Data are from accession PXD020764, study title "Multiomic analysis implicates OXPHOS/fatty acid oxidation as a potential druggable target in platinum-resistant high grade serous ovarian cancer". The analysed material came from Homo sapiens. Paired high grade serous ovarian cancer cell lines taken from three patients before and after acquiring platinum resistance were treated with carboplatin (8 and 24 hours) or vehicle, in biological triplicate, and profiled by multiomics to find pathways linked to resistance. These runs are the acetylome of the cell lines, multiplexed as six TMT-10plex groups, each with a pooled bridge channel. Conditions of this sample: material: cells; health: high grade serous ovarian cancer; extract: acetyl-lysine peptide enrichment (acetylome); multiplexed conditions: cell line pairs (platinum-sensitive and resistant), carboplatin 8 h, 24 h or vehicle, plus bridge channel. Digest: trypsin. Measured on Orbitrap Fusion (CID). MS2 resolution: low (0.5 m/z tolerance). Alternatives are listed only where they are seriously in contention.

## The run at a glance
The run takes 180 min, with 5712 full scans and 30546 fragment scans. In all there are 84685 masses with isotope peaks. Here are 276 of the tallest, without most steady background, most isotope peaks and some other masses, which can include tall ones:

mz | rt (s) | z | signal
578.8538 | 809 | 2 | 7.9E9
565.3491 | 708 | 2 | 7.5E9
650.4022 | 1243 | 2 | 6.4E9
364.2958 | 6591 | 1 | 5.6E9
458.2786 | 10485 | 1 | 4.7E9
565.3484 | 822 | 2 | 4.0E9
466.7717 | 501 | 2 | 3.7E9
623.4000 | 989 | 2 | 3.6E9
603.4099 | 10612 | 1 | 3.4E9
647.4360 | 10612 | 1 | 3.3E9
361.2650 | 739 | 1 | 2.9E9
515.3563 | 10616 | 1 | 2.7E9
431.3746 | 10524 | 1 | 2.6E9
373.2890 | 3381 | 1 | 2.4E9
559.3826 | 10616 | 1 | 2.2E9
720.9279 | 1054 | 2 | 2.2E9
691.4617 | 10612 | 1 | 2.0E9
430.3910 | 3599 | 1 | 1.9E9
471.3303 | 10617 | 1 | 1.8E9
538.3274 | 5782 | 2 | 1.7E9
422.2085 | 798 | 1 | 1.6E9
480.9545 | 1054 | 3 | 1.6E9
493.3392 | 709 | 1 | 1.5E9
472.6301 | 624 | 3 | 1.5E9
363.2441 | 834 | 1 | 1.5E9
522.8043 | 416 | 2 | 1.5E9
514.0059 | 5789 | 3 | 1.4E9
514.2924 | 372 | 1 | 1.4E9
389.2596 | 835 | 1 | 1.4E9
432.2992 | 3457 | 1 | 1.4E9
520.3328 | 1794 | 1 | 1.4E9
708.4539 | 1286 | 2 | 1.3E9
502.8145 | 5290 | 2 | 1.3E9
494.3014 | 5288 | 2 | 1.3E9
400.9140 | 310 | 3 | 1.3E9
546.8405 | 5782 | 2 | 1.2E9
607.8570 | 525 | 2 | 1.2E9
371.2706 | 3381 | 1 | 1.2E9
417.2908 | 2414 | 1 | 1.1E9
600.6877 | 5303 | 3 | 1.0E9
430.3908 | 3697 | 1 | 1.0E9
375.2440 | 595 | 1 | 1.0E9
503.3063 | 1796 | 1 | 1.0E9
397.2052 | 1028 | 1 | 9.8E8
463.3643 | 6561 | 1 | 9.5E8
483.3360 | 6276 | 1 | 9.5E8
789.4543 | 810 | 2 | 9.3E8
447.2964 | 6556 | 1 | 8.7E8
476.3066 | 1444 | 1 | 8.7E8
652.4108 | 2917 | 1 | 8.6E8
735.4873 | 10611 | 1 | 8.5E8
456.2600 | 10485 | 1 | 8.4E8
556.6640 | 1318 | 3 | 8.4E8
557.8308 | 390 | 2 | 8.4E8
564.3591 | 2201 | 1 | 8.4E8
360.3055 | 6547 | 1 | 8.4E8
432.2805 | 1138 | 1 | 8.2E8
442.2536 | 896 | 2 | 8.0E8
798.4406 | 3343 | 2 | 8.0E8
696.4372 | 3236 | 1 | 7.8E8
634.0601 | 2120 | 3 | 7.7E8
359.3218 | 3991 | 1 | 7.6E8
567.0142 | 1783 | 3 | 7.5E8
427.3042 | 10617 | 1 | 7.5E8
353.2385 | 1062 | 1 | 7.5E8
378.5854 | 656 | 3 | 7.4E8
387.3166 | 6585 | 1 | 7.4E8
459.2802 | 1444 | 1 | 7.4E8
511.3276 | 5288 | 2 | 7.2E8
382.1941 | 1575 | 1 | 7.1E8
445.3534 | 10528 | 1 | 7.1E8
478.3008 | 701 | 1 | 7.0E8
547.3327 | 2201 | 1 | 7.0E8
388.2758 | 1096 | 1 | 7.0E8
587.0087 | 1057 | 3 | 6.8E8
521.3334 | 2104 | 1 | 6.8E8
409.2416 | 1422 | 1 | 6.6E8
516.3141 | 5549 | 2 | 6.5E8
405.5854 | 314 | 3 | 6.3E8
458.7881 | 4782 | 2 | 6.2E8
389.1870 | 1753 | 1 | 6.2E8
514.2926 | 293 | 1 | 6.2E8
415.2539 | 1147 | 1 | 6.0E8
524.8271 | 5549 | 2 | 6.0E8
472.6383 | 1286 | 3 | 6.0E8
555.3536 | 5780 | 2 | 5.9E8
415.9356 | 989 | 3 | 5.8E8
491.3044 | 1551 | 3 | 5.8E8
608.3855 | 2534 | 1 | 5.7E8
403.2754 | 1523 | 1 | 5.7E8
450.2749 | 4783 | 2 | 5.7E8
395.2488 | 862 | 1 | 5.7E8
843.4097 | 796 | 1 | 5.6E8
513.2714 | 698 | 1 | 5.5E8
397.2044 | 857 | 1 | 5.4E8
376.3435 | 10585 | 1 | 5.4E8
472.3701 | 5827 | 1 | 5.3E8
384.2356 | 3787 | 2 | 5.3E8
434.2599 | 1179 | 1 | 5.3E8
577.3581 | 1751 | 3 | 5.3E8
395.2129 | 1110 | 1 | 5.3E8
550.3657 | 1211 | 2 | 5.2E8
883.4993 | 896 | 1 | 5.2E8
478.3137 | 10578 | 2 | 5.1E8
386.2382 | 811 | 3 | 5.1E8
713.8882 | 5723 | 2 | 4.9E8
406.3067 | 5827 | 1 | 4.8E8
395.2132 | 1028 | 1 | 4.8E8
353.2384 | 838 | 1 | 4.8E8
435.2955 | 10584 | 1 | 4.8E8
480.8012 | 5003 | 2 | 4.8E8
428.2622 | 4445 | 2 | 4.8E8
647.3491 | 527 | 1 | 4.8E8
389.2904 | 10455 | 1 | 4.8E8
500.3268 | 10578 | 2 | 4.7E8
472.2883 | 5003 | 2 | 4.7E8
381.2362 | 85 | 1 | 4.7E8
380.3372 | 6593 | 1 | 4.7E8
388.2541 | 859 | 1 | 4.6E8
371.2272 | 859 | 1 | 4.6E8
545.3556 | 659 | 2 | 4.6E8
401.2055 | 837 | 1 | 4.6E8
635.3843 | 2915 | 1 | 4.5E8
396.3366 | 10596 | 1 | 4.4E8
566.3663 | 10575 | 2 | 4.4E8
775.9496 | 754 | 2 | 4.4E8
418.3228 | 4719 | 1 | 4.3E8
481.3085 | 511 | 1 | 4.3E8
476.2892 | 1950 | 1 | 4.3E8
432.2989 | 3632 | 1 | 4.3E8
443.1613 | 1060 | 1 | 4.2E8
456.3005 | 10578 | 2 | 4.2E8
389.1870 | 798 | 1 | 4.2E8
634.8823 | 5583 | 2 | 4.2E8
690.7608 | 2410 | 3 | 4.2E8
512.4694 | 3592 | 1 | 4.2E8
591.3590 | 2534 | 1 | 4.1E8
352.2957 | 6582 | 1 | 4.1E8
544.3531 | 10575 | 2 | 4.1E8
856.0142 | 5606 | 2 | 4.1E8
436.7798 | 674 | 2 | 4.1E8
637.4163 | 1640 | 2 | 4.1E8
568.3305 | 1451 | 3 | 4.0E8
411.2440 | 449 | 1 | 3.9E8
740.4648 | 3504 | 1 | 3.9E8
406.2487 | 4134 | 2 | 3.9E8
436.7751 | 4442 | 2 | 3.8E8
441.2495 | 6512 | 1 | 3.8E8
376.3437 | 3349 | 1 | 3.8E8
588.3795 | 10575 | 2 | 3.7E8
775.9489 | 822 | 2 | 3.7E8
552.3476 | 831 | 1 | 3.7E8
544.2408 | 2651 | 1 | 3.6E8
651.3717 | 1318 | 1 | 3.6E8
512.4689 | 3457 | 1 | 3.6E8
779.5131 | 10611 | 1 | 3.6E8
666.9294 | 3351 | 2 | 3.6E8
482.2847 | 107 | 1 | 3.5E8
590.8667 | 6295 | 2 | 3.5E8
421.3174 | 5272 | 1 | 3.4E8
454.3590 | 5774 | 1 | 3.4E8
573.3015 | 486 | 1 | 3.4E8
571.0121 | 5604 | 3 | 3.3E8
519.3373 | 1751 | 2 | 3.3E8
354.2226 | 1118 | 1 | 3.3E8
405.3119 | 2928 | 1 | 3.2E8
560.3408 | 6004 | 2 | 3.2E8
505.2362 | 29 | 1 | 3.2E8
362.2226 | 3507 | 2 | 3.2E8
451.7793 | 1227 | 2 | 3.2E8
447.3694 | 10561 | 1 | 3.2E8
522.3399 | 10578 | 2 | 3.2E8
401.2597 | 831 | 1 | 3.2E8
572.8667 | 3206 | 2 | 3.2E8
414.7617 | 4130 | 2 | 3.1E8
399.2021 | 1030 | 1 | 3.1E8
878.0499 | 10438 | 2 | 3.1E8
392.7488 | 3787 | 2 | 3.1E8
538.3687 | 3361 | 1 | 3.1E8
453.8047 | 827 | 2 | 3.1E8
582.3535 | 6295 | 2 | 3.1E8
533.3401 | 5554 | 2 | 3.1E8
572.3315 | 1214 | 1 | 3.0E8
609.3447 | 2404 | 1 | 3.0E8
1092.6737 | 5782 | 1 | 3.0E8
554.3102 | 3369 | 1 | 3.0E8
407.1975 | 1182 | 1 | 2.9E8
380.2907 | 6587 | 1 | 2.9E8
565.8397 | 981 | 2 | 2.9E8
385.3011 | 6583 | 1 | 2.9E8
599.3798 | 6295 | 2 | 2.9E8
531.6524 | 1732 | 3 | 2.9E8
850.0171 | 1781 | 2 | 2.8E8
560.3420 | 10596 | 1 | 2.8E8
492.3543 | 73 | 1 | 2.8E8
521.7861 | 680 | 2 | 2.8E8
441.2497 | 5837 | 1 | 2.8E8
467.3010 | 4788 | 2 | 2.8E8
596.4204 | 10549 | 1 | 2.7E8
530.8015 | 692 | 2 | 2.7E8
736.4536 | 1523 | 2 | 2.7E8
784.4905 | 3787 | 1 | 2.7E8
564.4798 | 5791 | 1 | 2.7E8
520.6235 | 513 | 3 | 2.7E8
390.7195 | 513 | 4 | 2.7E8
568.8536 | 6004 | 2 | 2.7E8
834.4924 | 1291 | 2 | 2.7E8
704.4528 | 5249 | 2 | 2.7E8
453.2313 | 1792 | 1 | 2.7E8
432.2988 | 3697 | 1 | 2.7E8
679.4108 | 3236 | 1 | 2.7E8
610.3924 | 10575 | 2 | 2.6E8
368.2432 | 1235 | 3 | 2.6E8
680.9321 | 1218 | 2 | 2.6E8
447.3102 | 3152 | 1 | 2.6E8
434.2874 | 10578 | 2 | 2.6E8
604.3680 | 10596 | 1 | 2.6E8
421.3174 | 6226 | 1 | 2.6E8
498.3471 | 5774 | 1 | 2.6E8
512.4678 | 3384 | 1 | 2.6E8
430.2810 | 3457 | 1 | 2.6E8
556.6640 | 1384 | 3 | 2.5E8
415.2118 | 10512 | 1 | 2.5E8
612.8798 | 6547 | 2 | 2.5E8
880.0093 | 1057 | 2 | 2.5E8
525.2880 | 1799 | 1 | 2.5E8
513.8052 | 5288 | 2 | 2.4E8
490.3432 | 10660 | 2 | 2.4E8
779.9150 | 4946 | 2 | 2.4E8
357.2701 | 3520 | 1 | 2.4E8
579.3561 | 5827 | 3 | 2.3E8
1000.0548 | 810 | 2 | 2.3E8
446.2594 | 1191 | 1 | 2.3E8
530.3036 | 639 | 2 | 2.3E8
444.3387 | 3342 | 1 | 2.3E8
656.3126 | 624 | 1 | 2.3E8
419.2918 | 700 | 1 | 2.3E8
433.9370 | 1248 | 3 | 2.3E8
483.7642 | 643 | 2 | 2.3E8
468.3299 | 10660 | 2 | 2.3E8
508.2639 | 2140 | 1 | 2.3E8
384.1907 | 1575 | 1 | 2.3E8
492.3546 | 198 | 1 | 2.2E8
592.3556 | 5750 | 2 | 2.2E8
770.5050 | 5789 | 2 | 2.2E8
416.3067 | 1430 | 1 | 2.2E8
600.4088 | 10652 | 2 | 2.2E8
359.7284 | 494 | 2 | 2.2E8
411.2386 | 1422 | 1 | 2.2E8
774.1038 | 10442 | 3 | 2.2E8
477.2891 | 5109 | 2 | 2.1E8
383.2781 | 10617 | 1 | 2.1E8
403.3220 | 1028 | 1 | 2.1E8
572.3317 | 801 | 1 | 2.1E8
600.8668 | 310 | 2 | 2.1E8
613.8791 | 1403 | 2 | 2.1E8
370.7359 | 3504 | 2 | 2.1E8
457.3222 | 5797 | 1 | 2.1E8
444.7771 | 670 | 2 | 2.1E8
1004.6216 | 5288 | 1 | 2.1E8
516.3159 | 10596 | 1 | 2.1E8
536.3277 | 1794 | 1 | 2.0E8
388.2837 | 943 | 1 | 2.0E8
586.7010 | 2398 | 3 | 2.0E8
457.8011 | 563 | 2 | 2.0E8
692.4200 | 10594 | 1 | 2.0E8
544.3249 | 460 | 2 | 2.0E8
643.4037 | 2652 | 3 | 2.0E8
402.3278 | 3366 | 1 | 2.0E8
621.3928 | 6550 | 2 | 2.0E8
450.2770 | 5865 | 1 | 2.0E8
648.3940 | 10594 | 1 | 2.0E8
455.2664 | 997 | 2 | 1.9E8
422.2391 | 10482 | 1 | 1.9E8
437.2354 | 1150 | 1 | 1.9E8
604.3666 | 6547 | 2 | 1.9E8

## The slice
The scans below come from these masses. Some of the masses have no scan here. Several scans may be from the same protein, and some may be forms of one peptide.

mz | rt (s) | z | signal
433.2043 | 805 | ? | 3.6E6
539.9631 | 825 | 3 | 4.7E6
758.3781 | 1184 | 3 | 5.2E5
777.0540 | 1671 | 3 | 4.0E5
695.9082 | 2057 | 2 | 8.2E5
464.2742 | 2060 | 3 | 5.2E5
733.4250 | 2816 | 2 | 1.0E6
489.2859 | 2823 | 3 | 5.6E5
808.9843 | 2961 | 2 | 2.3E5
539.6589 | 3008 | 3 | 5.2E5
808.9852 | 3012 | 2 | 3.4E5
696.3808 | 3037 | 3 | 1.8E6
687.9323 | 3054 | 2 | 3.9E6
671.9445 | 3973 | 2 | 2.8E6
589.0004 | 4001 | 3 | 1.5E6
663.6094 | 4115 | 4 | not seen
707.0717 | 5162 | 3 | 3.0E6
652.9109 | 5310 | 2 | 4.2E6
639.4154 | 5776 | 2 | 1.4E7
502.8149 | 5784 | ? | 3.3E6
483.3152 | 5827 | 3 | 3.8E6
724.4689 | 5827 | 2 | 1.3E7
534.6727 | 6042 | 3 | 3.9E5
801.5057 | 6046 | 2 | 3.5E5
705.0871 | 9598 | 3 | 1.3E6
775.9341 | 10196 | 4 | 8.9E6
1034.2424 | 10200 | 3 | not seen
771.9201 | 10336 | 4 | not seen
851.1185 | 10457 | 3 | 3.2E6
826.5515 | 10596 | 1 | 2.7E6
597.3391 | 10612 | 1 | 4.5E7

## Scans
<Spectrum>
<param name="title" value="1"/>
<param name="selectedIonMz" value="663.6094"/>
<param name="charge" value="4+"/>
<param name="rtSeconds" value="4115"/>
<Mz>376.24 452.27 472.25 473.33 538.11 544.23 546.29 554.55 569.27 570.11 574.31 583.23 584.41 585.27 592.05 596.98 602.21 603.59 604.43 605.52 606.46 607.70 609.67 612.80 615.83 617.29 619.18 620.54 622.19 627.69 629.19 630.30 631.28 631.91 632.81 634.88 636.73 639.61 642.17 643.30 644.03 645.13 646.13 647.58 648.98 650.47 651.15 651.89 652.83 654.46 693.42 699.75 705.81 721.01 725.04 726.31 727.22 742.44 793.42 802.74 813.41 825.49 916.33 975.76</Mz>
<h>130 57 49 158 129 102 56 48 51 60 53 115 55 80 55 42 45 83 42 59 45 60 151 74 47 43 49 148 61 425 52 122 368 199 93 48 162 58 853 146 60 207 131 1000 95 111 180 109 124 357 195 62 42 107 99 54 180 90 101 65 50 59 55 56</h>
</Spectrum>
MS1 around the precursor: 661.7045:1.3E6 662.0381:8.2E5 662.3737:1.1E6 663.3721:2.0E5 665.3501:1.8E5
Peptide call: none found

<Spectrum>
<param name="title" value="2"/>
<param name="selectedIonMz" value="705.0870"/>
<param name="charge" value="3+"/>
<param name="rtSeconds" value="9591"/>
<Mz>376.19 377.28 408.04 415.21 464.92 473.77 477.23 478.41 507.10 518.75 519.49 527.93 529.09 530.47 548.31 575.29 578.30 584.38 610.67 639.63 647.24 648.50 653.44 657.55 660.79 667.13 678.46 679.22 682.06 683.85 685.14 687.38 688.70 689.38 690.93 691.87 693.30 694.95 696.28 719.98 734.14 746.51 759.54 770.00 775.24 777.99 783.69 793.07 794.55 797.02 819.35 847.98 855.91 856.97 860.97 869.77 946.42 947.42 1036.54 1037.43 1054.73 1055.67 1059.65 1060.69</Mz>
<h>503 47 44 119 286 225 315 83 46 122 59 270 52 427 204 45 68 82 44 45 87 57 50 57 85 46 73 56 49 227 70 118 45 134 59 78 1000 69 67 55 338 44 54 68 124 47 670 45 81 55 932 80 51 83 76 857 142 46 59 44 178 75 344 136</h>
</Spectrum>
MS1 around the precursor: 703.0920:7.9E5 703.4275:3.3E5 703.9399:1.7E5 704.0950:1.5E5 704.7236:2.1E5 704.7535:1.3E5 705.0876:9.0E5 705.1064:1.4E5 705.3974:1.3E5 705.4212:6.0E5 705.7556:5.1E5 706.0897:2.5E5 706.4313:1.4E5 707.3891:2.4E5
Peptide call: (tmt)-GVFVQSVLPYFVATK(tmt) (prob. 0.99)
Protein: Very-long-chain 3-oxoacyl-CoA reductase (HSD17B12, Q53GQ0)
Fragment ions:
376.19 y1
377.28 y1 M+1
464.92 b7-H2O++
473.77 b7++
477.23 y2
478.41 y2 M+1
518.75 y7-H2O++
527.93 y7++
530.47 b8++
548.31 y3
584.38 y8++
647.24 y4
660.79 b10++
734.14 b11++
783.69 b12++
794.55 y5
819.35 b13++
869.77 b14++
946.42 b7
947.42 b7 M+1
1054.73 y7
1055.67 y7 M+1
1059.65 b8
1060.69 b8 M+1

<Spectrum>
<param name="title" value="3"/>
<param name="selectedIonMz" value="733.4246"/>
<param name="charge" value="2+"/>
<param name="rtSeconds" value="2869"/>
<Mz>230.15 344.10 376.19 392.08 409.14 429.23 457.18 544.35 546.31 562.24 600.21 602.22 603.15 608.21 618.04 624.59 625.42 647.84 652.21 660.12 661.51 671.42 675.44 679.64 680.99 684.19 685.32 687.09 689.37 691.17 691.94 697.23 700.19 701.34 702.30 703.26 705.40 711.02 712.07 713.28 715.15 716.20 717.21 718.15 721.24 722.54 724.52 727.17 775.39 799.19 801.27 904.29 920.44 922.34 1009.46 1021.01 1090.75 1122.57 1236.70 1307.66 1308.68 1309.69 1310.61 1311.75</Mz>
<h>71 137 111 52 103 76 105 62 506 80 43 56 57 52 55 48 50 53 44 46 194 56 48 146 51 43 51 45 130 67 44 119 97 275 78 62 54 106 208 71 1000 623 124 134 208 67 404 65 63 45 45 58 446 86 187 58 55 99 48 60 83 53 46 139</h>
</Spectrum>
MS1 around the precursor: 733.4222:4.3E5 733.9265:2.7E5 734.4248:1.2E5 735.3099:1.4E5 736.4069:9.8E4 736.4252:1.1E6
Peptide call: (tmt)-NISFNDK(ac)K(tmt) (prob. 0.99)
Protein: Moesin (MSN, P26038) (or a close relative)
Fragment ions:
344.10 b1
376.19 y1
429.23 a2
457.18 b2
544.35 b3
546.31 y2
661.51 y3
724.52 precursor-H2O++
775.39 y4
920.44 b6
922.34 y5
1009.46 y6
1122.57 y7

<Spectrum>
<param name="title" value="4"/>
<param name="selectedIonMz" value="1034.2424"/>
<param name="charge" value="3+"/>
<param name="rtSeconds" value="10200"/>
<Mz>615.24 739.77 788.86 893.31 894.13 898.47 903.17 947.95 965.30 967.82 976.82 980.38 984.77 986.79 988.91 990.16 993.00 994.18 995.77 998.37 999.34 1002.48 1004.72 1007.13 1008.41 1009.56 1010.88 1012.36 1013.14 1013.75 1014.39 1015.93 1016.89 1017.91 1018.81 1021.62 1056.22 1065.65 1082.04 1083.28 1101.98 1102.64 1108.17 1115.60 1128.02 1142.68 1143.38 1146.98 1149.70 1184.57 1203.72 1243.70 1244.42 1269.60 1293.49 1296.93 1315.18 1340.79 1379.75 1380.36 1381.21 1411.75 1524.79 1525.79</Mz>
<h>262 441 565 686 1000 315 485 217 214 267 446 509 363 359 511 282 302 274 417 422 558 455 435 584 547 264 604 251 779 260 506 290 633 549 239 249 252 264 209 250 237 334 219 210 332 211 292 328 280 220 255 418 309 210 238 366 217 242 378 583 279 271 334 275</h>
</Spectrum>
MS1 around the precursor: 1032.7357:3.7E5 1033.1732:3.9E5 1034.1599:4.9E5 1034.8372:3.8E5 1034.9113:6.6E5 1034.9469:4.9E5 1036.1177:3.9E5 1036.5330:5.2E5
Peptide call: (tmt)-IPGSAVLIFNVHVIDFHNPADVVEIR (prob. 0.99)
Protein: Peptidyl-prolyl cis-trans isomerase FKBP10 (FKBP10, Q96AY3)
Fragment ions:
615.24 y5
788.86 b13++
898.47 y8
903.17 b15++
967.82 b16-H2O++
976.82 b16++
1012.36 y9
1101.98 b18++
1149.70 y10
1243.70 b21++
1293.49 b22++
1340.79 b11
1379.75 y25++
1411.75 y12
1524.79 y13
1525.79 y13 M+1

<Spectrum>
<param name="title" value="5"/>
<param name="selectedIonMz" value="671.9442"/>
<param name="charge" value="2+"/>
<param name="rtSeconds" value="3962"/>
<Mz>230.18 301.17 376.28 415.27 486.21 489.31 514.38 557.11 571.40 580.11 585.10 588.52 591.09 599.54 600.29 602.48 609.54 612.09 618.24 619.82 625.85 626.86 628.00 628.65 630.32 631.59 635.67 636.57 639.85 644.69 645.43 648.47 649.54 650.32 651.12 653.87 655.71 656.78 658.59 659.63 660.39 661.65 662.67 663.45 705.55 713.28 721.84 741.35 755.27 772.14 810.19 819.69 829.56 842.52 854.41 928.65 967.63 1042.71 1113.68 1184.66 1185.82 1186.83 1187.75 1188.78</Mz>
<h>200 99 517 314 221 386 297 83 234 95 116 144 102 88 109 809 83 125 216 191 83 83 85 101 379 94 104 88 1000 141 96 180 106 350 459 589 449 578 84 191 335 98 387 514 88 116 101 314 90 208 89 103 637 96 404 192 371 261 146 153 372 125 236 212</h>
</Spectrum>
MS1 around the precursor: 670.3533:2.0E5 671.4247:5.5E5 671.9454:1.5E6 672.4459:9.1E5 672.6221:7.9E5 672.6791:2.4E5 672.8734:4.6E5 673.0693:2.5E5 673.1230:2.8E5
Peptide call: (tmt)-ANVGK(ac)LLK(tmt) (prob. 0.99)
Protein: Eukaryotic translation initiation factor 3 subunit K (EIF3K, Q9UBQ5)
Fragment ions:
301.17 b1
376.28 y1
415.27 b2
489.31 y2
514.38 b3
571.40 b4
602.48 y3
662.67 precursor-H2O++
741.35 b5
829.56 y5
854.41 b6
928.65 y6
967.63 b7
1042.71 y7

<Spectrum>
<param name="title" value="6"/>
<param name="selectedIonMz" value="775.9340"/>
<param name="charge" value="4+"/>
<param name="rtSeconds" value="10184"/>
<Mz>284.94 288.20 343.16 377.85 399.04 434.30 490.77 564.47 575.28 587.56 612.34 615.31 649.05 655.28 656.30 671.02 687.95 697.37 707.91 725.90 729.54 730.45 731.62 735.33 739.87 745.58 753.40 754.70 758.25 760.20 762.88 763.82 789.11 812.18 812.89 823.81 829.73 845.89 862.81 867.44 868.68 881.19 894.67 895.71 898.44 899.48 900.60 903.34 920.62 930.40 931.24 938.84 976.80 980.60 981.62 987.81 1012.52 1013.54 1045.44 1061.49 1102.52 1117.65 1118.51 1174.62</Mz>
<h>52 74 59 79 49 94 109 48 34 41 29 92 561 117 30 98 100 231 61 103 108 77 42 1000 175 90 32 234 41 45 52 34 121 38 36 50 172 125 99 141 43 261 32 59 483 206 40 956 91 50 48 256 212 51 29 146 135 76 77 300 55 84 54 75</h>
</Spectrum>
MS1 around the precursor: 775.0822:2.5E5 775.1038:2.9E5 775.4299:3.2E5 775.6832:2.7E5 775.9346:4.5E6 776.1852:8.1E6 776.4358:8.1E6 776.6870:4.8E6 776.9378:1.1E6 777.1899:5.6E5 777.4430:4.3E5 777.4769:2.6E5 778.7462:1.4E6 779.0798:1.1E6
The same neutral mass as scan 4, at another charge and at about the same time. Recurring here: that scan's b13++, b15++, b16++, y5, y8 and y9.
Peptide call: (tmt)-IPGSAVLIFNVHVIDFHNPADVVEIR (prob. 0.99)
Protein: Peptidyl-prolyl cis-trans isomerase FKBP10 (FKBP10, Q96AY3)
Fragment ions:
288.20 y2
343.16 b1
434.30 b7++
490.77 b8++
575.28 y10++
615.31 y5
649.05 y11++
655.28 b5
656.30 b5 M+1
671.02 b11++
697.37 b17+++ or y12-H2O++
735.33 b18+++
745.58 y19+++
762.88 y13++
789.11 b13++
829.73 b21+++
845.89 b14++
862.81 b22+++ or y23-H2O+++
867.44 b7
881.19 y15++
898.44 y8
899.48 y8 M+1
903.34 b15++
930.40 y16++
938.84 b24+++
976.80 b16++
980.60 b8
981.62 b8 M+1
987.81 y17++
1012.52 y9
1013.54 y9 M+1
1061.49 y18++
1117.65 y19++

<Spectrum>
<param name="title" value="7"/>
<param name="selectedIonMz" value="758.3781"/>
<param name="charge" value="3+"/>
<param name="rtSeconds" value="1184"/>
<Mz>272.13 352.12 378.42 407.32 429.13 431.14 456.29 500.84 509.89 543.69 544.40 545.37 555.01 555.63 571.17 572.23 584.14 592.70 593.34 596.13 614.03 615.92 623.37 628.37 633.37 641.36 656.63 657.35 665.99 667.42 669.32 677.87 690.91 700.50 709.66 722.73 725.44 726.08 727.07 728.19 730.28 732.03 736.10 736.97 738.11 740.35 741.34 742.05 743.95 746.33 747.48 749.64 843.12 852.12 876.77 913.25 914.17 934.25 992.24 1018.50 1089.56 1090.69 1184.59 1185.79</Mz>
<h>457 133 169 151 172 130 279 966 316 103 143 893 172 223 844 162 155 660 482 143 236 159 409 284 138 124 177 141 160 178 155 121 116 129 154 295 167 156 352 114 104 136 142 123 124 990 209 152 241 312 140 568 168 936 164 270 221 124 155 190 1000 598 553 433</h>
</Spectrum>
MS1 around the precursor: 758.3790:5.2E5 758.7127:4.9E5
Peptide call: (tmt)-TVNATGSSAAPGSSDK(ac)PSDPR (prob. 0.90)
Protein: Zinc finger CCCH domain-containing protein 4 (ZC3H4, Q9UPT8)
Fragment ions:
272.13 y2
456.29 y4-H2O
544.40 b3 or y10++
545.37 b10++
571.17 y5
572.23 y5 M+1
592.70 y11++
628.37 y12++
665.99 b13++
700.50 b14-H2O++
709.66 b14++
843.12 b16-H2O++
852.12 b16++
1018.50 b9
1089.56 b10
1090.69 b10 M+1
1184.59 y11
1185.79 y11 M+1

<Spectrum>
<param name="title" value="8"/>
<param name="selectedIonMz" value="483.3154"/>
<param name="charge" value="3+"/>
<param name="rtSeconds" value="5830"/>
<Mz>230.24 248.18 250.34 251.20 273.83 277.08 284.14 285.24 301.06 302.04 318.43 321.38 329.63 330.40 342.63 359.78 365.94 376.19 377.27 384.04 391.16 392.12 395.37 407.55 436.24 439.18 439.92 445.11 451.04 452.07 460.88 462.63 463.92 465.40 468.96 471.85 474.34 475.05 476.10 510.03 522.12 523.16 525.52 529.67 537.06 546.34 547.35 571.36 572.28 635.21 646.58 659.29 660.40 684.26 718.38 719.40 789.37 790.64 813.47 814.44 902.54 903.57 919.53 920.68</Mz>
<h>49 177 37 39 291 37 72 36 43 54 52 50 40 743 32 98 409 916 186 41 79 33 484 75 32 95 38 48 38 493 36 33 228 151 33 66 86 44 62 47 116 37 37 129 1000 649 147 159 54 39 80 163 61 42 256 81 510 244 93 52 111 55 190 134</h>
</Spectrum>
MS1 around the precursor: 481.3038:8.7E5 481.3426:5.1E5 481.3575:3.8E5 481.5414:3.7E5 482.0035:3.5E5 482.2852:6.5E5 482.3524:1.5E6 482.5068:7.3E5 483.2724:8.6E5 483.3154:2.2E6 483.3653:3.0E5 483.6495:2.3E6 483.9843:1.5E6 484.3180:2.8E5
Peptide call: (tmt)-DIIFAIK(ac)K(tmt) (prob. 0.98)
Protein: Pyruvate dehydrogenase E1 component subunit beta, mitochondrial (PDHB, P11177)
Fragment ions:
273.83 y2++
330.40 y3++
359.78 b4++
365.94 y4++
376.19 y1
377.27 y1 M+1
395.37 b5++
439.18 y5++
452.07 b6++
537.06 b7++
546.34 y2
547.35 y2 M+1
571.36 b3
572.28 b3 M+1
659.29 y3
660.40 y3 M+1
718.38 b4
719.40 b4 M+1
789.37 b5
902.54 b6
903.57 b6 M+1

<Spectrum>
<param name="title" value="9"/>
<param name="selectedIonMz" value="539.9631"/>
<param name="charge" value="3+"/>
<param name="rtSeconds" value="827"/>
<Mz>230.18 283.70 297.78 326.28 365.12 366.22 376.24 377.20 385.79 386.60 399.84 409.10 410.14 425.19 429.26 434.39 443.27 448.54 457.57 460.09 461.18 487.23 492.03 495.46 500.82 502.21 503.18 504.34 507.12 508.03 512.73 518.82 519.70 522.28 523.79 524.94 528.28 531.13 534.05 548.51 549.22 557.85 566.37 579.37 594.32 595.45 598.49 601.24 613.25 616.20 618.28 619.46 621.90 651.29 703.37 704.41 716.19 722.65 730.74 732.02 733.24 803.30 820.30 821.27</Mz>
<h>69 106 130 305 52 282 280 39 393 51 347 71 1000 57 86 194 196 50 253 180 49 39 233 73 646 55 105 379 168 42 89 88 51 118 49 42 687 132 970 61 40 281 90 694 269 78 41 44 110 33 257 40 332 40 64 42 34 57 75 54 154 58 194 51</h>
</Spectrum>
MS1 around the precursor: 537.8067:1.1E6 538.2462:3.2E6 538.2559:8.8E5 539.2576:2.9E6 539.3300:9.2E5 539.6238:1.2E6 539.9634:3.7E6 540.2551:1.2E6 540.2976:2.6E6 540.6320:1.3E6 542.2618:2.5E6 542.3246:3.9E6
Peptide call: (tmt)-GK(ac)HGFSDNQK(tmt) (prob. 0.99)
Protein: PEST proteolytic signal-containing nuclear protein (PCNP, Q8WW12)
Fragment ions:
297.78 b3++
326.28 b4++
376.24 y1
377.20 y1 M+1
399.84 b5++
429.26 a2
434.39 b6-H2O++
443.27 b6++
487.23 y2-NH3
500.82 b7++
504.34 y2
512.73 y7++
534.05 precursor-H2O+++
557.85 b8++
566.37 a3
594.32 b3
595.45 b3 M+1
618.28 y3
619.46 y3 M+1
621.90 b9++
651.29 b4
733.24 y4
820.30 y5
821.27 y5 M+1

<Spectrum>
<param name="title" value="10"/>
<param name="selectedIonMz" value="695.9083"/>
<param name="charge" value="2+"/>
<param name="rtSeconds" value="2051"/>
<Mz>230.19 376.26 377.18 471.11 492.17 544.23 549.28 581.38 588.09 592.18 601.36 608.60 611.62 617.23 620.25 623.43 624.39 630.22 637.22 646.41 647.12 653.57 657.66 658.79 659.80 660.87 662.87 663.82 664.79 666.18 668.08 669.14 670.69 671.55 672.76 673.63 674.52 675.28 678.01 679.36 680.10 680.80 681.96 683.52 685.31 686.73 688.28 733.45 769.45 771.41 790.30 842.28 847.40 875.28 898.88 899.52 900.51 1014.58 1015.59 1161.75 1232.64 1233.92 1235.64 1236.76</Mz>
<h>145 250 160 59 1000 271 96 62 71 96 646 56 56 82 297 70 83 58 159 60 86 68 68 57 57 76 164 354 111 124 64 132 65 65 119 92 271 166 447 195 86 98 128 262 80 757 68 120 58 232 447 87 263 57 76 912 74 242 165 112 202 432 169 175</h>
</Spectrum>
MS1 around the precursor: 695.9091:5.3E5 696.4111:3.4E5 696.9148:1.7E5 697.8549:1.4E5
Peptide call: (tmt)-FDGAK(ac)GPAK(tmt) (prob. 0.99)
Protein: High mobility group protein B3 (HMGB3, O15347)
Fragment ions:
376.26 y1
377.18 b1
492.17 b2
544.23 y3
549.28 b3
601.36 y4
620.25 b4
686.73 precursor-H2O++
771.41 y5
790.30 b5
847.40 b6
899.52 y7
900.51 y7 M+1
1014.58 y8

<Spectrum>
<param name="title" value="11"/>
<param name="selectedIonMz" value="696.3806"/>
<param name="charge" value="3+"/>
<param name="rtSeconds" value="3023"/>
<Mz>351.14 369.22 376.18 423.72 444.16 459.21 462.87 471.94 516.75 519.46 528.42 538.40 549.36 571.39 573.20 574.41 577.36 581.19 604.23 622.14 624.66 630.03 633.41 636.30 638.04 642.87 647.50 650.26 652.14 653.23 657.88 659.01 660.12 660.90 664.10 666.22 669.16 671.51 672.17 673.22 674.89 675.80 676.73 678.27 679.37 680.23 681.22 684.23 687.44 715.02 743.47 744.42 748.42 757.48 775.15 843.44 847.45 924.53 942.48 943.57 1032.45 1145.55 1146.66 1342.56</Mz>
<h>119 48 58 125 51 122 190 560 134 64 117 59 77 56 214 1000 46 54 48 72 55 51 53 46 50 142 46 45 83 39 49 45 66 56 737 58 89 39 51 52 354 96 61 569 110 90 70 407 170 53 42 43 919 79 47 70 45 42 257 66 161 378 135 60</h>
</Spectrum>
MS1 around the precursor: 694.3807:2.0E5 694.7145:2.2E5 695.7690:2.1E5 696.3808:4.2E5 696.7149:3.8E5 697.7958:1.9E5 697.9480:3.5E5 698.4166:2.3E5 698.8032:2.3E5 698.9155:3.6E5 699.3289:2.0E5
Peptide call: (tmt)-SAEEEAADLPTK(ac)PTK(tmt) (prob. 0.99)
Protein: PEST proteolytic signal-containing nuclear protein (PCNP, Q8WW12)
Fragment ions:
376.18 y1
423.72 b6++ or y5++
459.21 b7++ or y2-H2O
471.94 y6++
516.75 b8++
528.42 y7++
573.20 b9++
574.41 y3
744.42 y4
748.42 b12-H2O++
924.53 y6-H2O
942.48 y6
943.57 y6 M+1
1032.45 b8
1145.55 b9
1146.66 b9 M+1

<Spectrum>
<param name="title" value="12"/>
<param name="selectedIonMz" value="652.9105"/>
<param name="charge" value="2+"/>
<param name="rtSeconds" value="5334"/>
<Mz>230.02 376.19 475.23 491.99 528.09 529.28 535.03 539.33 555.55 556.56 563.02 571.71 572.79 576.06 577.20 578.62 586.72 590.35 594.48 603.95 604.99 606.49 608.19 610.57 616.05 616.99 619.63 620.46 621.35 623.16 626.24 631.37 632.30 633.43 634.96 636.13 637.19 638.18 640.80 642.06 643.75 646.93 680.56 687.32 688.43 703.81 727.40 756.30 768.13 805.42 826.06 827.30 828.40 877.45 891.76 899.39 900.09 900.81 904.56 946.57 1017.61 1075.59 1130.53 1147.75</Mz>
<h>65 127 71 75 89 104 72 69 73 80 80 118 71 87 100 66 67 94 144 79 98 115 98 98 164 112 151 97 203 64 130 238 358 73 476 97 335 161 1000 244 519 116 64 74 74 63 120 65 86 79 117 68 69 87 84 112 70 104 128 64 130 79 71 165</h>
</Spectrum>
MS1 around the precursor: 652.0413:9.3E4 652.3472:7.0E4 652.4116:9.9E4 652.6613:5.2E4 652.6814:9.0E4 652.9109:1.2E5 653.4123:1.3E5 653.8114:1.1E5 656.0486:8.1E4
Peptide call: (tmt)-EK(ac)IYVLLR (prob. 0.90)
Protein: Enhancer of rudimentary homolog (ERH, P84090)
Fragment ions:
529.28 b2
643.75 precursor-H2O++
805.42 b4
904.56 b5
946.57 y7
1017.61 b6
1130.53 b7

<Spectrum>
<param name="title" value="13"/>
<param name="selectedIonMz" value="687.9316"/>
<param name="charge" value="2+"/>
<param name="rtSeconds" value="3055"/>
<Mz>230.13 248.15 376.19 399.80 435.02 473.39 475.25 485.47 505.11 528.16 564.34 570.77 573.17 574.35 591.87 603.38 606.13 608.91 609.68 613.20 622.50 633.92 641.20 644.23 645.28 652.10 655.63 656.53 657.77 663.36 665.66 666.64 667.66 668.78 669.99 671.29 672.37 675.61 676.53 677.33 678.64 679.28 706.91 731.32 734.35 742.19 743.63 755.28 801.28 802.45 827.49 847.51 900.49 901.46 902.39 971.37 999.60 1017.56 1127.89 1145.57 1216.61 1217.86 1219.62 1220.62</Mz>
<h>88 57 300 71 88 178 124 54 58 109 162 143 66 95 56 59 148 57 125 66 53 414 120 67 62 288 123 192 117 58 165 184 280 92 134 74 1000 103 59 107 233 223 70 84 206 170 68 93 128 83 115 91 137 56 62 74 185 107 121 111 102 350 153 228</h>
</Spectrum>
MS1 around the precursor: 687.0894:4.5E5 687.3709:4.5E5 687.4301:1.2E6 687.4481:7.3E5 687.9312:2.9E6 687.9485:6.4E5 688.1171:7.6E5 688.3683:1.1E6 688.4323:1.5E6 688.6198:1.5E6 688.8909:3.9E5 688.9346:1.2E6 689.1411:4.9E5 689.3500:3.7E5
Peptide call: (tmt)-GAK(ac)LC(cam)VVK(tmt) (prob. 0.99)
Protein: WD repeat-containing protein 70 (WDR70, Q9NW82)
Fragment ions:
376.19 y1
475.25 y2
528.16 b3
574.35 y3
641.20 b4
734.35 y4
801.28 b5
802.45 b5 M+1
847.51 y5
900.49 b6
901.46 b6 M+1
999.60 b7
1017.56 y6

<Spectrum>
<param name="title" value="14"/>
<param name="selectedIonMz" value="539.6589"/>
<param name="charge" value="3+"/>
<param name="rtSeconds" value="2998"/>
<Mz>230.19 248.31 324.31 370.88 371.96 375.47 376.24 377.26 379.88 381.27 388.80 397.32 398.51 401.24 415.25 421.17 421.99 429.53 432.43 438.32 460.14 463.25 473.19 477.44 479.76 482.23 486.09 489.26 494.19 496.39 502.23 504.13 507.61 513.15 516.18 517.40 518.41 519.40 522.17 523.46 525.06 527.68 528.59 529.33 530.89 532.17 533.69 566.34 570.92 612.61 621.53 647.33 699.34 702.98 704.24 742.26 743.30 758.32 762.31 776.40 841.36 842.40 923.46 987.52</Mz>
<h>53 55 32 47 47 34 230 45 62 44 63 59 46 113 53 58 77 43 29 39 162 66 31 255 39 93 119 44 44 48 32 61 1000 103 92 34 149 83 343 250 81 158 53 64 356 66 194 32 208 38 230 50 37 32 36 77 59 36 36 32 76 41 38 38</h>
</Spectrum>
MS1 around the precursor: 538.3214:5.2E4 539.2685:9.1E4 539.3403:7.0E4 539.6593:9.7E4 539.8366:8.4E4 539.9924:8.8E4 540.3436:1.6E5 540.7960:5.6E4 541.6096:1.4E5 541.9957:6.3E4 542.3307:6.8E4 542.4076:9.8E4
Peptide call: (tmt)-EGVVGAVEK(ac)TK(tmt) (prob. 0.98)
Protein: Gamma-synuclein (SNCG, O76070)
Fragment ions:
376.24 y1
377.26 y1 M+1
401.24 y9+++
438.32 y5++
460.14 y2-NH3
477.44 y2
486.09 b8++
502.23 y7++
533.69 precursor-H2O+++
570.92 b9++
621.53 b10++
647.33 y3
742.26 b6
776.40 y4
841.36 b7
842.40 b7 M+1

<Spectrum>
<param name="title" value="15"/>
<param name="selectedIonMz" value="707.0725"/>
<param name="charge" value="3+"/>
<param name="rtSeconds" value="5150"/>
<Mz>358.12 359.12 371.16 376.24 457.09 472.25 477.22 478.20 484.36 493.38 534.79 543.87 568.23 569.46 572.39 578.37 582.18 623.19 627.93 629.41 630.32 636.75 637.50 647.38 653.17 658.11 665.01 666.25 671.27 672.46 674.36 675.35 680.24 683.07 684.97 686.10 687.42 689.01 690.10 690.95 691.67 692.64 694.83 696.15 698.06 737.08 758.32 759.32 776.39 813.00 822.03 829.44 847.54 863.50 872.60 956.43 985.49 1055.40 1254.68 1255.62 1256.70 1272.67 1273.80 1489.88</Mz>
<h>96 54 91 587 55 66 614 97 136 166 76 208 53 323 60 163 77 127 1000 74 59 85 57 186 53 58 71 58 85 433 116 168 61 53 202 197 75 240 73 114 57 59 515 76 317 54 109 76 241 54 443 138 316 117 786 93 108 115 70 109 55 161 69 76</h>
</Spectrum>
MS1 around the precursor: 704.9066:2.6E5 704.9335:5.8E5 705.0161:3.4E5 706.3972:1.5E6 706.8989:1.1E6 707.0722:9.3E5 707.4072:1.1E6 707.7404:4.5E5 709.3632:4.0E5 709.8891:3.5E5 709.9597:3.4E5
Peptide call: (tmt)-ENVVQSVTSVAEK(ac)TK(tmt) (prob. 0.99)
Protein: Gamma-synuclein (SNCG, O76070)
Fragment ions:
376.24 y1
477.22 y2
478.20 y2 M+1
484.36 b7-H2O++
493.38 b7++
534.79 b8-H2O++
543.87 b8++
572.39 b3
578.37 b9-H2O++
627.93 b10-H2O++
629.41 y3-H2O
636.75 b10++
647.38 y3
671.27 b4
672.46 b11++
737.08 b12++
776.39 y4
813.00 b13-H2O++
822.03 b13++
829.44 y5-H2O
847.54 y5
863.50 b14-H2O++
872.60 b14++
985.49 b7
1254.68 b10-H2O
1255.62 b10-NH3
1256.70 b10-NH3 M+1
1272.67 b10
1273.80 b10 M+1

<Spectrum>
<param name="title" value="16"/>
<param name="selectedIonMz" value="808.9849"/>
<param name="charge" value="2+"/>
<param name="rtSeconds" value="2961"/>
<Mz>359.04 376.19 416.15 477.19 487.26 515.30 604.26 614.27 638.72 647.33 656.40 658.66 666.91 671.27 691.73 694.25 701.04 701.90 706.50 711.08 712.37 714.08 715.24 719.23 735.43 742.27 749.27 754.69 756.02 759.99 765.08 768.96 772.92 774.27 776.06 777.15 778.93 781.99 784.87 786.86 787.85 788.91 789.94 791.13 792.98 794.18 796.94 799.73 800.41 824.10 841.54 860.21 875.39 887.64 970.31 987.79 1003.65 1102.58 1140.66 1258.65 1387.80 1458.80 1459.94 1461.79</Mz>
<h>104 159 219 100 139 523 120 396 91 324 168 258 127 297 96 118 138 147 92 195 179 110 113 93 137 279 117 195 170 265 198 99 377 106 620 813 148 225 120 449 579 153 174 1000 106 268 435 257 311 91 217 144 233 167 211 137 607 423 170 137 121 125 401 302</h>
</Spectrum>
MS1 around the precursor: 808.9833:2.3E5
The same neutral mass as scan 14, at another charge. The peaks in common include scan 14's b6, b7, y1, y2 and y3.
Peptide call: (tmt)-EGVVGAVEK(ac)TK(tmt) (prob. 0.99)
Protein: Gamma-synuclein (SNCG, O76070)
Fragment ions:
359.04 b1
376.19 y1
416.15 b2
477.19 y2
487.26 a3
515.30 b3
614.27 b4
647.33 y3
671.27 b5
742.27 b6
799.73 precursor-H2O++
841.54 b7
875.39 y5
970.31 b8
1003.65 y7
1102.58 y8
1140.66 b9
1258.65 y10

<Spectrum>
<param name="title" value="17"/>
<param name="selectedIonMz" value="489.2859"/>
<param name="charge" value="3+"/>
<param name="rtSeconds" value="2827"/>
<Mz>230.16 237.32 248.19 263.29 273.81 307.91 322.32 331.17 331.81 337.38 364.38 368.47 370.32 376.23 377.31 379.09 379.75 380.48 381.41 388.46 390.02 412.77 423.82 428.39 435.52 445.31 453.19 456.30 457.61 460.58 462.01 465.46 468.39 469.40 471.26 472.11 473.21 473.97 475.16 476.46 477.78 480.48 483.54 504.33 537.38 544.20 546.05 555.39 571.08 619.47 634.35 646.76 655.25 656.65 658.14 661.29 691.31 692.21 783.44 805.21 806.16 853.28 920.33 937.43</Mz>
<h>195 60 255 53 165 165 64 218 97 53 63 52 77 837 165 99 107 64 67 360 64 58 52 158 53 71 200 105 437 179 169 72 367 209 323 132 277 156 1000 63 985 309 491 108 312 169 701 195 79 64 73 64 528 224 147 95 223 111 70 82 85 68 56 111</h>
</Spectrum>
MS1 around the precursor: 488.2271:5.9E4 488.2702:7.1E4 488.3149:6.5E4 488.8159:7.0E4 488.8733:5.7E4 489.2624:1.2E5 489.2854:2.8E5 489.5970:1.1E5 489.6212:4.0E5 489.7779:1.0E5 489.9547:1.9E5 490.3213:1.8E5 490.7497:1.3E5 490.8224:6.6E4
Same neutral mass as scan 3, in a different charge state. The peaks in common include scan 3's b3, b6, y1 and y3.
Peptide call: (tmt)-NISFNDK(ac)K(tmt) (prob. 0.95)
Protein: Moesin (MSN, P26038) (or a close relative)
Fragment ions:
273.81 y2++
331.17 y3++ or y6-H2O+++
376.23 y1
377.31 y1 M+1
388.46 y4++
460.58 b6++
462.01 y5++
483.54 precursor-H2O+++
544.20 b3
546.05 b7++ or y2
661.29 y3
691.31 b4
692.21 b4 M+1
805.21 b5
920.33 b6

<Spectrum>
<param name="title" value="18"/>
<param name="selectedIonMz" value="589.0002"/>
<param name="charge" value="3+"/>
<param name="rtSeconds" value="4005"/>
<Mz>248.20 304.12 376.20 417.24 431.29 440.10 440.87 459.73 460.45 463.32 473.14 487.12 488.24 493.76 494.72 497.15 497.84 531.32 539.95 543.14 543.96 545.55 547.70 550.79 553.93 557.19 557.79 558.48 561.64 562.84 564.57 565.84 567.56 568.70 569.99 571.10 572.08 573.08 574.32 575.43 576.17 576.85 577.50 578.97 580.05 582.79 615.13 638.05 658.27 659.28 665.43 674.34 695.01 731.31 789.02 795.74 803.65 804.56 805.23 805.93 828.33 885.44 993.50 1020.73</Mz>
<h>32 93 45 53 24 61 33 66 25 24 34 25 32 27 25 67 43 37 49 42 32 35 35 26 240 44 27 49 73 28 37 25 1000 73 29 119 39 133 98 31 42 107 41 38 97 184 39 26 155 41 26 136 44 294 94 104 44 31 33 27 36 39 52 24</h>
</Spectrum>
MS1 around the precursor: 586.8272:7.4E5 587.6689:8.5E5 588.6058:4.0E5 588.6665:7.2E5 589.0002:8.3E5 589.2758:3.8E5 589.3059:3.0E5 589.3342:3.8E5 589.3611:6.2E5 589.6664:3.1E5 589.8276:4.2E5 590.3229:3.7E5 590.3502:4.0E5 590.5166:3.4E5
Peptide call: (tmt)-SVAQYTGGIAK(ac)LER at M+1 (prob. 0.99)
Protein: Mitochondrial-processing peptidase subunit alpha (PMPCA, Q10713)
Fragment ions:
304.12 y2
417.24 y3
493.76 y9++
553.93 b9++
582.79 precursor-H2O+++
658.27 y5
659.28 y5 M+1
674.34 b11++
731.31 b12++
795.74 b13++
828.33 y7
885.44 y8
993.50 b8

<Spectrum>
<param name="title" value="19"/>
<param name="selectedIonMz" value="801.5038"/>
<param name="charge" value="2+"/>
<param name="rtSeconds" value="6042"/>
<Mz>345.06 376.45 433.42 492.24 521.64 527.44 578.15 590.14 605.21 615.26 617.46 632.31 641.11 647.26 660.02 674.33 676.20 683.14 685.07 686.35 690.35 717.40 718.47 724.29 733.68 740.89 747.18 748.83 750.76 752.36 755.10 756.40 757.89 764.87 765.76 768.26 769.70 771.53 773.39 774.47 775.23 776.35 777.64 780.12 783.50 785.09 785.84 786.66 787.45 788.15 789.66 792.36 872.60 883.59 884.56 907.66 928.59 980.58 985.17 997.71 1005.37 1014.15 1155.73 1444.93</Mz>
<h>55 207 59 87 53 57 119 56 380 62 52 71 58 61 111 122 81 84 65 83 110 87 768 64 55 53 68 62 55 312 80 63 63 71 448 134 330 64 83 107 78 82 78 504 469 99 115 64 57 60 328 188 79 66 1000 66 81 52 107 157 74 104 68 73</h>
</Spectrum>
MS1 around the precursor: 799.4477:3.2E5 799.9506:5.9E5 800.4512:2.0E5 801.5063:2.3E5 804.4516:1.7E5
Peptide call: (tmt)-DFLIPIGK(ac)AK(tmt) (prob. 0.99)
Protein: Pyruvate dehydrogenase E1 component subunit beta, mitochondrial (PDHB, P11177)
Fragment ions:
345.06 b1
376.45 y1
492.24 b2
605.21 b3
617.46 y3
674.33 y4
690.35 a4
718.47 b4
792.36 precursor-H2O++
884.56 y6
928.59 b6
980.58 y7-NH3
997.71 y7
1155.73 b8

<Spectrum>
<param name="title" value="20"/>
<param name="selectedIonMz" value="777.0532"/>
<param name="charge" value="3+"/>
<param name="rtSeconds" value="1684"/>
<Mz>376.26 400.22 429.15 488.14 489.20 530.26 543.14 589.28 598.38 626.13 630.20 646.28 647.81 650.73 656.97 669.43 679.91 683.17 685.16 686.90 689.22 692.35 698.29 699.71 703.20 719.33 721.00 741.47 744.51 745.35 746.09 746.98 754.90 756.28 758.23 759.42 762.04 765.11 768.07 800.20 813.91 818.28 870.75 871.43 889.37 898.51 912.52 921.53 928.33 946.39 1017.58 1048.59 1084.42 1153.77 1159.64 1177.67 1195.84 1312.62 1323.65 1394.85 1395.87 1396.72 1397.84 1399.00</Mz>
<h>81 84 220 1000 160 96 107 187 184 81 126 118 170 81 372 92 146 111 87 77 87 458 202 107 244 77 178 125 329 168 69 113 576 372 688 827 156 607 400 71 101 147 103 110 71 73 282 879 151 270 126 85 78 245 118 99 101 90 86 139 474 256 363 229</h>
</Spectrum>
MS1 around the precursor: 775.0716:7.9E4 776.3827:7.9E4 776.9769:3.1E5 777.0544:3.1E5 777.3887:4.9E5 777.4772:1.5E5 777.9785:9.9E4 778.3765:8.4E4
Peptide call: (tmt)-SALEQPETGK(ac)AGADGGTPTDR (prob. 0.99)
Protein: Zinc finger CCCH domain-containing protein 4 (ZC3H4, Q9UPT8)
Fragment ions:
488.14 y4
489.20 y4 M+1
589.28 y5
630.20 b4
646.28 y6
656.97 b10++
685.16 y7-H2O
692.35 b11++
703.20 y7
721.00 b12++
756.28 b13++
758.23 b5
800.20 y8-H2O
813.91 b14++
818.28 y8
870.75 b16++
889.37 y9
912.52 b17-H2O++
921.53 b17++
946.39 y10
1312.62 b10

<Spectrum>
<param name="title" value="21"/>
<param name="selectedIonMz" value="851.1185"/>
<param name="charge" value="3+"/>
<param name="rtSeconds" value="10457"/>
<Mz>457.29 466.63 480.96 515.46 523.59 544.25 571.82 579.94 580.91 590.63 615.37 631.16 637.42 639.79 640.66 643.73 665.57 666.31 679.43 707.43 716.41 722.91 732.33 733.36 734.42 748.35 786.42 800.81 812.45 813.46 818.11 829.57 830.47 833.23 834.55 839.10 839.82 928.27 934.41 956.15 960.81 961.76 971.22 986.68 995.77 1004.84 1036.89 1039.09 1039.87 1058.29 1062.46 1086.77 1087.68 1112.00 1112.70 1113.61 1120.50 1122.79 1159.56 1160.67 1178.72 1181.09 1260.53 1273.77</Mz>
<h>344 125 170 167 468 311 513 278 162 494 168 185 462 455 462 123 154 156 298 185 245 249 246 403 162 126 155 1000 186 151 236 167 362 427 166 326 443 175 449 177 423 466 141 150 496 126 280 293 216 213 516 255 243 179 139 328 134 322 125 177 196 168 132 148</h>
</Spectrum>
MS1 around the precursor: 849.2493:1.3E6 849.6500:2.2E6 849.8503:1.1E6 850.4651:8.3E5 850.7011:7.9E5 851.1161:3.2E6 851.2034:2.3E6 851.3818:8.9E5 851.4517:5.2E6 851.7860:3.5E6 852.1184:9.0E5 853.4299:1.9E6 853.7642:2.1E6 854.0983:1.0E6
Peptide call: (tmt)-FSGNLLVSLLGTWSDTSSGGPAR (prob. 0.99)
Protein: Protein transport protein Sec61 subunit alpha isoform 1 (SEC61A1, P61619)
Fragment ions:
457.29 y5
544.25 y6
639.79 y13++
716.41 b12++
732.33 y8
748.35 b5
934.41 y10
960.81 b16++ or b7
995.77 b17-H2O++
1004.84 b17++
1039.09 b18-H2O++
1120.50 y11
1160.67 b9
1273.77 b10

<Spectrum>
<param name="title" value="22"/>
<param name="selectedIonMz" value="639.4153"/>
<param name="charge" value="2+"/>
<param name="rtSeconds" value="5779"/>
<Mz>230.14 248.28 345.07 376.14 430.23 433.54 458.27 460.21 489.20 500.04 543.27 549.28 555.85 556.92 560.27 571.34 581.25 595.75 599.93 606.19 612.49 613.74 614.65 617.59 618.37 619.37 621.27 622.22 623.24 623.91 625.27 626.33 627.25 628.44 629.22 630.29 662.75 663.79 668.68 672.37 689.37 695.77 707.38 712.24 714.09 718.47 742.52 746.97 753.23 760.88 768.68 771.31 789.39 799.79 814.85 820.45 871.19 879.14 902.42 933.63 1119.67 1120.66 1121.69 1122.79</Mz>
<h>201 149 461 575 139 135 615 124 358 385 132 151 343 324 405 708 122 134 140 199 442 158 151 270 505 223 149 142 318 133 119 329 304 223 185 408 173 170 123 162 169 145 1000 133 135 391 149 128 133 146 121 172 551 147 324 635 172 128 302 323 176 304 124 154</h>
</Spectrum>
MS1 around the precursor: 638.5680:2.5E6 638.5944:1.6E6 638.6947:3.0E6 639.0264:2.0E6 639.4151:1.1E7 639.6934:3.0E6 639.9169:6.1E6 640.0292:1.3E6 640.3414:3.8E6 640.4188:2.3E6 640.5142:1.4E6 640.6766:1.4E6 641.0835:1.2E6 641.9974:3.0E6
Against scan 8, this peptide measures about 170.11 Da lighter. Shared peaks include scan 8's b3, b4, b5, b6 and y1. Moved by the same mass: that scan's y3 to 489.20 (y2 here).
Peptide call: (tmt)-DIIFAIK(tmt) (prob. 0.80); alternatively (tmt)-DLIFALK(tmt) (prob. 0.15)
Protein: Pyruvate dehydrogenase E1 component subunit beta, mitochondrial (PDHB, P11177) (or a close relative)
Fragment ions for the first candidate:
345.07 b1
376.14 y1
430.23 a2
458.27 b2
489.20 y2
543.27 a3 or y3-NH3
560.27 y3
571.34 b3
630.29 precursor-H2O++
707.38 y4
718.47 b4
771.31 b5-H2O
789.39 b5
820.45 y5
902.42 b6
933.63 y6

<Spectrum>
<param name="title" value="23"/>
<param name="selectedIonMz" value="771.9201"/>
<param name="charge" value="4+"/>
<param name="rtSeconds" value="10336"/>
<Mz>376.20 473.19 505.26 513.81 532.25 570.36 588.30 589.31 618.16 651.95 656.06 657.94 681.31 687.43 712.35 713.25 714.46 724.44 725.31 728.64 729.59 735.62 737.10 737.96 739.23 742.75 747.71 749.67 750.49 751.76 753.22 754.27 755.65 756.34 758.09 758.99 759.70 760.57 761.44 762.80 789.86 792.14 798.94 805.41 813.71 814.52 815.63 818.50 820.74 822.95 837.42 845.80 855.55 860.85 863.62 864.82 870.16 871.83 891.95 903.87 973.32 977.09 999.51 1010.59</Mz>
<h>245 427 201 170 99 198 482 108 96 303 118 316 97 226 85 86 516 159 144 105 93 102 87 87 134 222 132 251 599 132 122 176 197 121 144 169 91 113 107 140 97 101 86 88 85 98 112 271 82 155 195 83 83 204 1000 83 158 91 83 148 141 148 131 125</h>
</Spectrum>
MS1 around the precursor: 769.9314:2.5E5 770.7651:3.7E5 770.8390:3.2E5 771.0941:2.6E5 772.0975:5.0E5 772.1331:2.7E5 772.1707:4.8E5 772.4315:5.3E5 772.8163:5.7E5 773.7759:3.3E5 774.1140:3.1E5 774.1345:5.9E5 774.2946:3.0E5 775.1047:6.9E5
Peptide call: (tmt)-DVGIVALEIYFPSQYVDQAELEK(tmt) (prob. 0.90)
Protein: Hydroxymethylglutaryl-CoA synthase, cytoplasmic (HMGCS1, Q01581)
Fragment ions:
376.20 y1
473.19 a3
505.26 y2
651.95 b10++
713.25 b5
818.50 y5 or y12++
891.95 y13++

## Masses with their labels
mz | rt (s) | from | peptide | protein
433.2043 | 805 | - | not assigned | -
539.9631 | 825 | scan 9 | (tmt)-GK(ac)HGFSDNQK(tmt) | PCNP
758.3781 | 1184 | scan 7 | (tmt)-TVNATGSSAAPGSSDK(ac)PSDPR | ZC3H4
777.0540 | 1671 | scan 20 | (tmt)-SALEQPETGK(ac)AGADGGTPTDR | ZC3H4
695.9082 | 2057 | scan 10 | (tmt)-FDGAK(ac)GPAK(tmt) | HMGB3
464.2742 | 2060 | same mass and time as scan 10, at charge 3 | (tmt)-FDGAK(ac)GPAK(tmt) | HMGB3
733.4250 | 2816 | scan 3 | (tmt)-NISFNDK(ac)K(tmt) | MSN (or a close relative)
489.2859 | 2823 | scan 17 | (tmt)-NISFNDK(ac)K(tmt) | MSN (or a close relative)
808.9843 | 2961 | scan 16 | (tmt)-EGVVGAVEK(ac)TK(tmt) | SNCG
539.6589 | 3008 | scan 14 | (tmt)-EGVVGAVEK(ac)TK(tmt) | SNCG
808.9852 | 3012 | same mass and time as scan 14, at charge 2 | (tmt)-EGVVGAVEK(ac)TK(tmt) | SNCG
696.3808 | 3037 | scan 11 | (tmt)-SAEEEAADLPTK(ac)PTK(tmt) | PCNP
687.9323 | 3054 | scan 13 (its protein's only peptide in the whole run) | (tmt)-GAK(ac)LC(cam)VVK(tmt) | WDR70 (rests on one peptide)
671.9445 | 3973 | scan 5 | (tmt)-ANVGK(ac)LLK(tmt) | EIF3K
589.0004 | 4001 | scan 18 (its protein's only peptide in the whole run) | (tmt)-SVAQYTGGIAK(ac)LER at M+1 | PMPCA (rests on one peptide)
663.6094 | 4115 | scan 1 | not assigned | -
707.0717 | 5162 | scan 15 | (tmt)-ENVVQSVTSVAEK(ac)TK(tmt) | SNCG
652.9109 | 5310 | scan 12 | (tmt)-EK(ac)IYVLLR | ERH
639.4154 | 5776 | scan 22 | (tmt)-DIIFAIK(tmt) (I or L uncertain) | PDHB (or a close relative)
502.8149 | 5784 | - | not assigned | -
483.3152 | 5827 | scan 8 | (tmt)-DIIFAIK(ac)K(tmt) | PDHB
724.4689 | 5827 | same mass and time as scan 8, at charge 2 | (tmt)-DIIFAIK(ac)K(tmt) | PDHB
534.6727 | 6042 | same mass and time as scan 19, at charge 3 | (tmt)-DFLIPIGK(ac)AK(tmt) | PDHB
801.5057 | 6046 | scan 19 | (tmt)-DFLIPIGK(ac)AK(tmt) | PDHB
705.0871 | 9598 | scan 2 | (tmt)-GVFVQSVLPYFVATK(tmt) | HSD17B12
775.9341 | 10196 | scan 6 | (tmt)-IPGSAVLIFNVHVIDFHNPADVVEIR | FKBP10
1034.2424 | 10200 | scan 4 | (tmt)-IPGSAVLIFNVHVIDFHNPADVVEIR | FKBP10
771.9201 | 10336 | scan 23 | (tmt)-DVGIVALEIYFPSQYVDQAELEK(tmt) | HMGCS1
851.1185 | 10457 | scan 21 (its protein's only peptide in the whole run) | (tmt)-FSGNLLVSLLGTWSDTSSGGPAR | SEC61A1 (rests on one peptide)
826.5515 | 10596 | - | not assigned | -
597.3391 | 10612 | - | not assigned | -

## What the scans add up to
- Scans 7 and 20: 2 peptides of Zinc finger CCCH domain-containing protein 4 (ZC3H4, Q9UPT8). These scans cover residues 1052-1072 and 1194-1214 of its 1303 residues.
- Scans 8, 19 and 22: 3 peptides of Pyruvate dehydrogenase E1 component subunit beta, mitochondrial (PDHB, P11177). These scans cover residues 220-229 and 348-355 of its 359 residues. 1 of the peptides could also come from a close relative.
- Scans 9 and 11: 2 peptides of PEST proteolytic signal-containing nuclear protein (PCNP, Q8WW12). These scans cover residues 53-67 and 151-160 of its 178 residues.
- Scans 14, 15 and 16: 2 peptides of Gamma-synuclein (SNCG, O76070). These scans cover residues 13-23 and 46-60 of its 127 residues.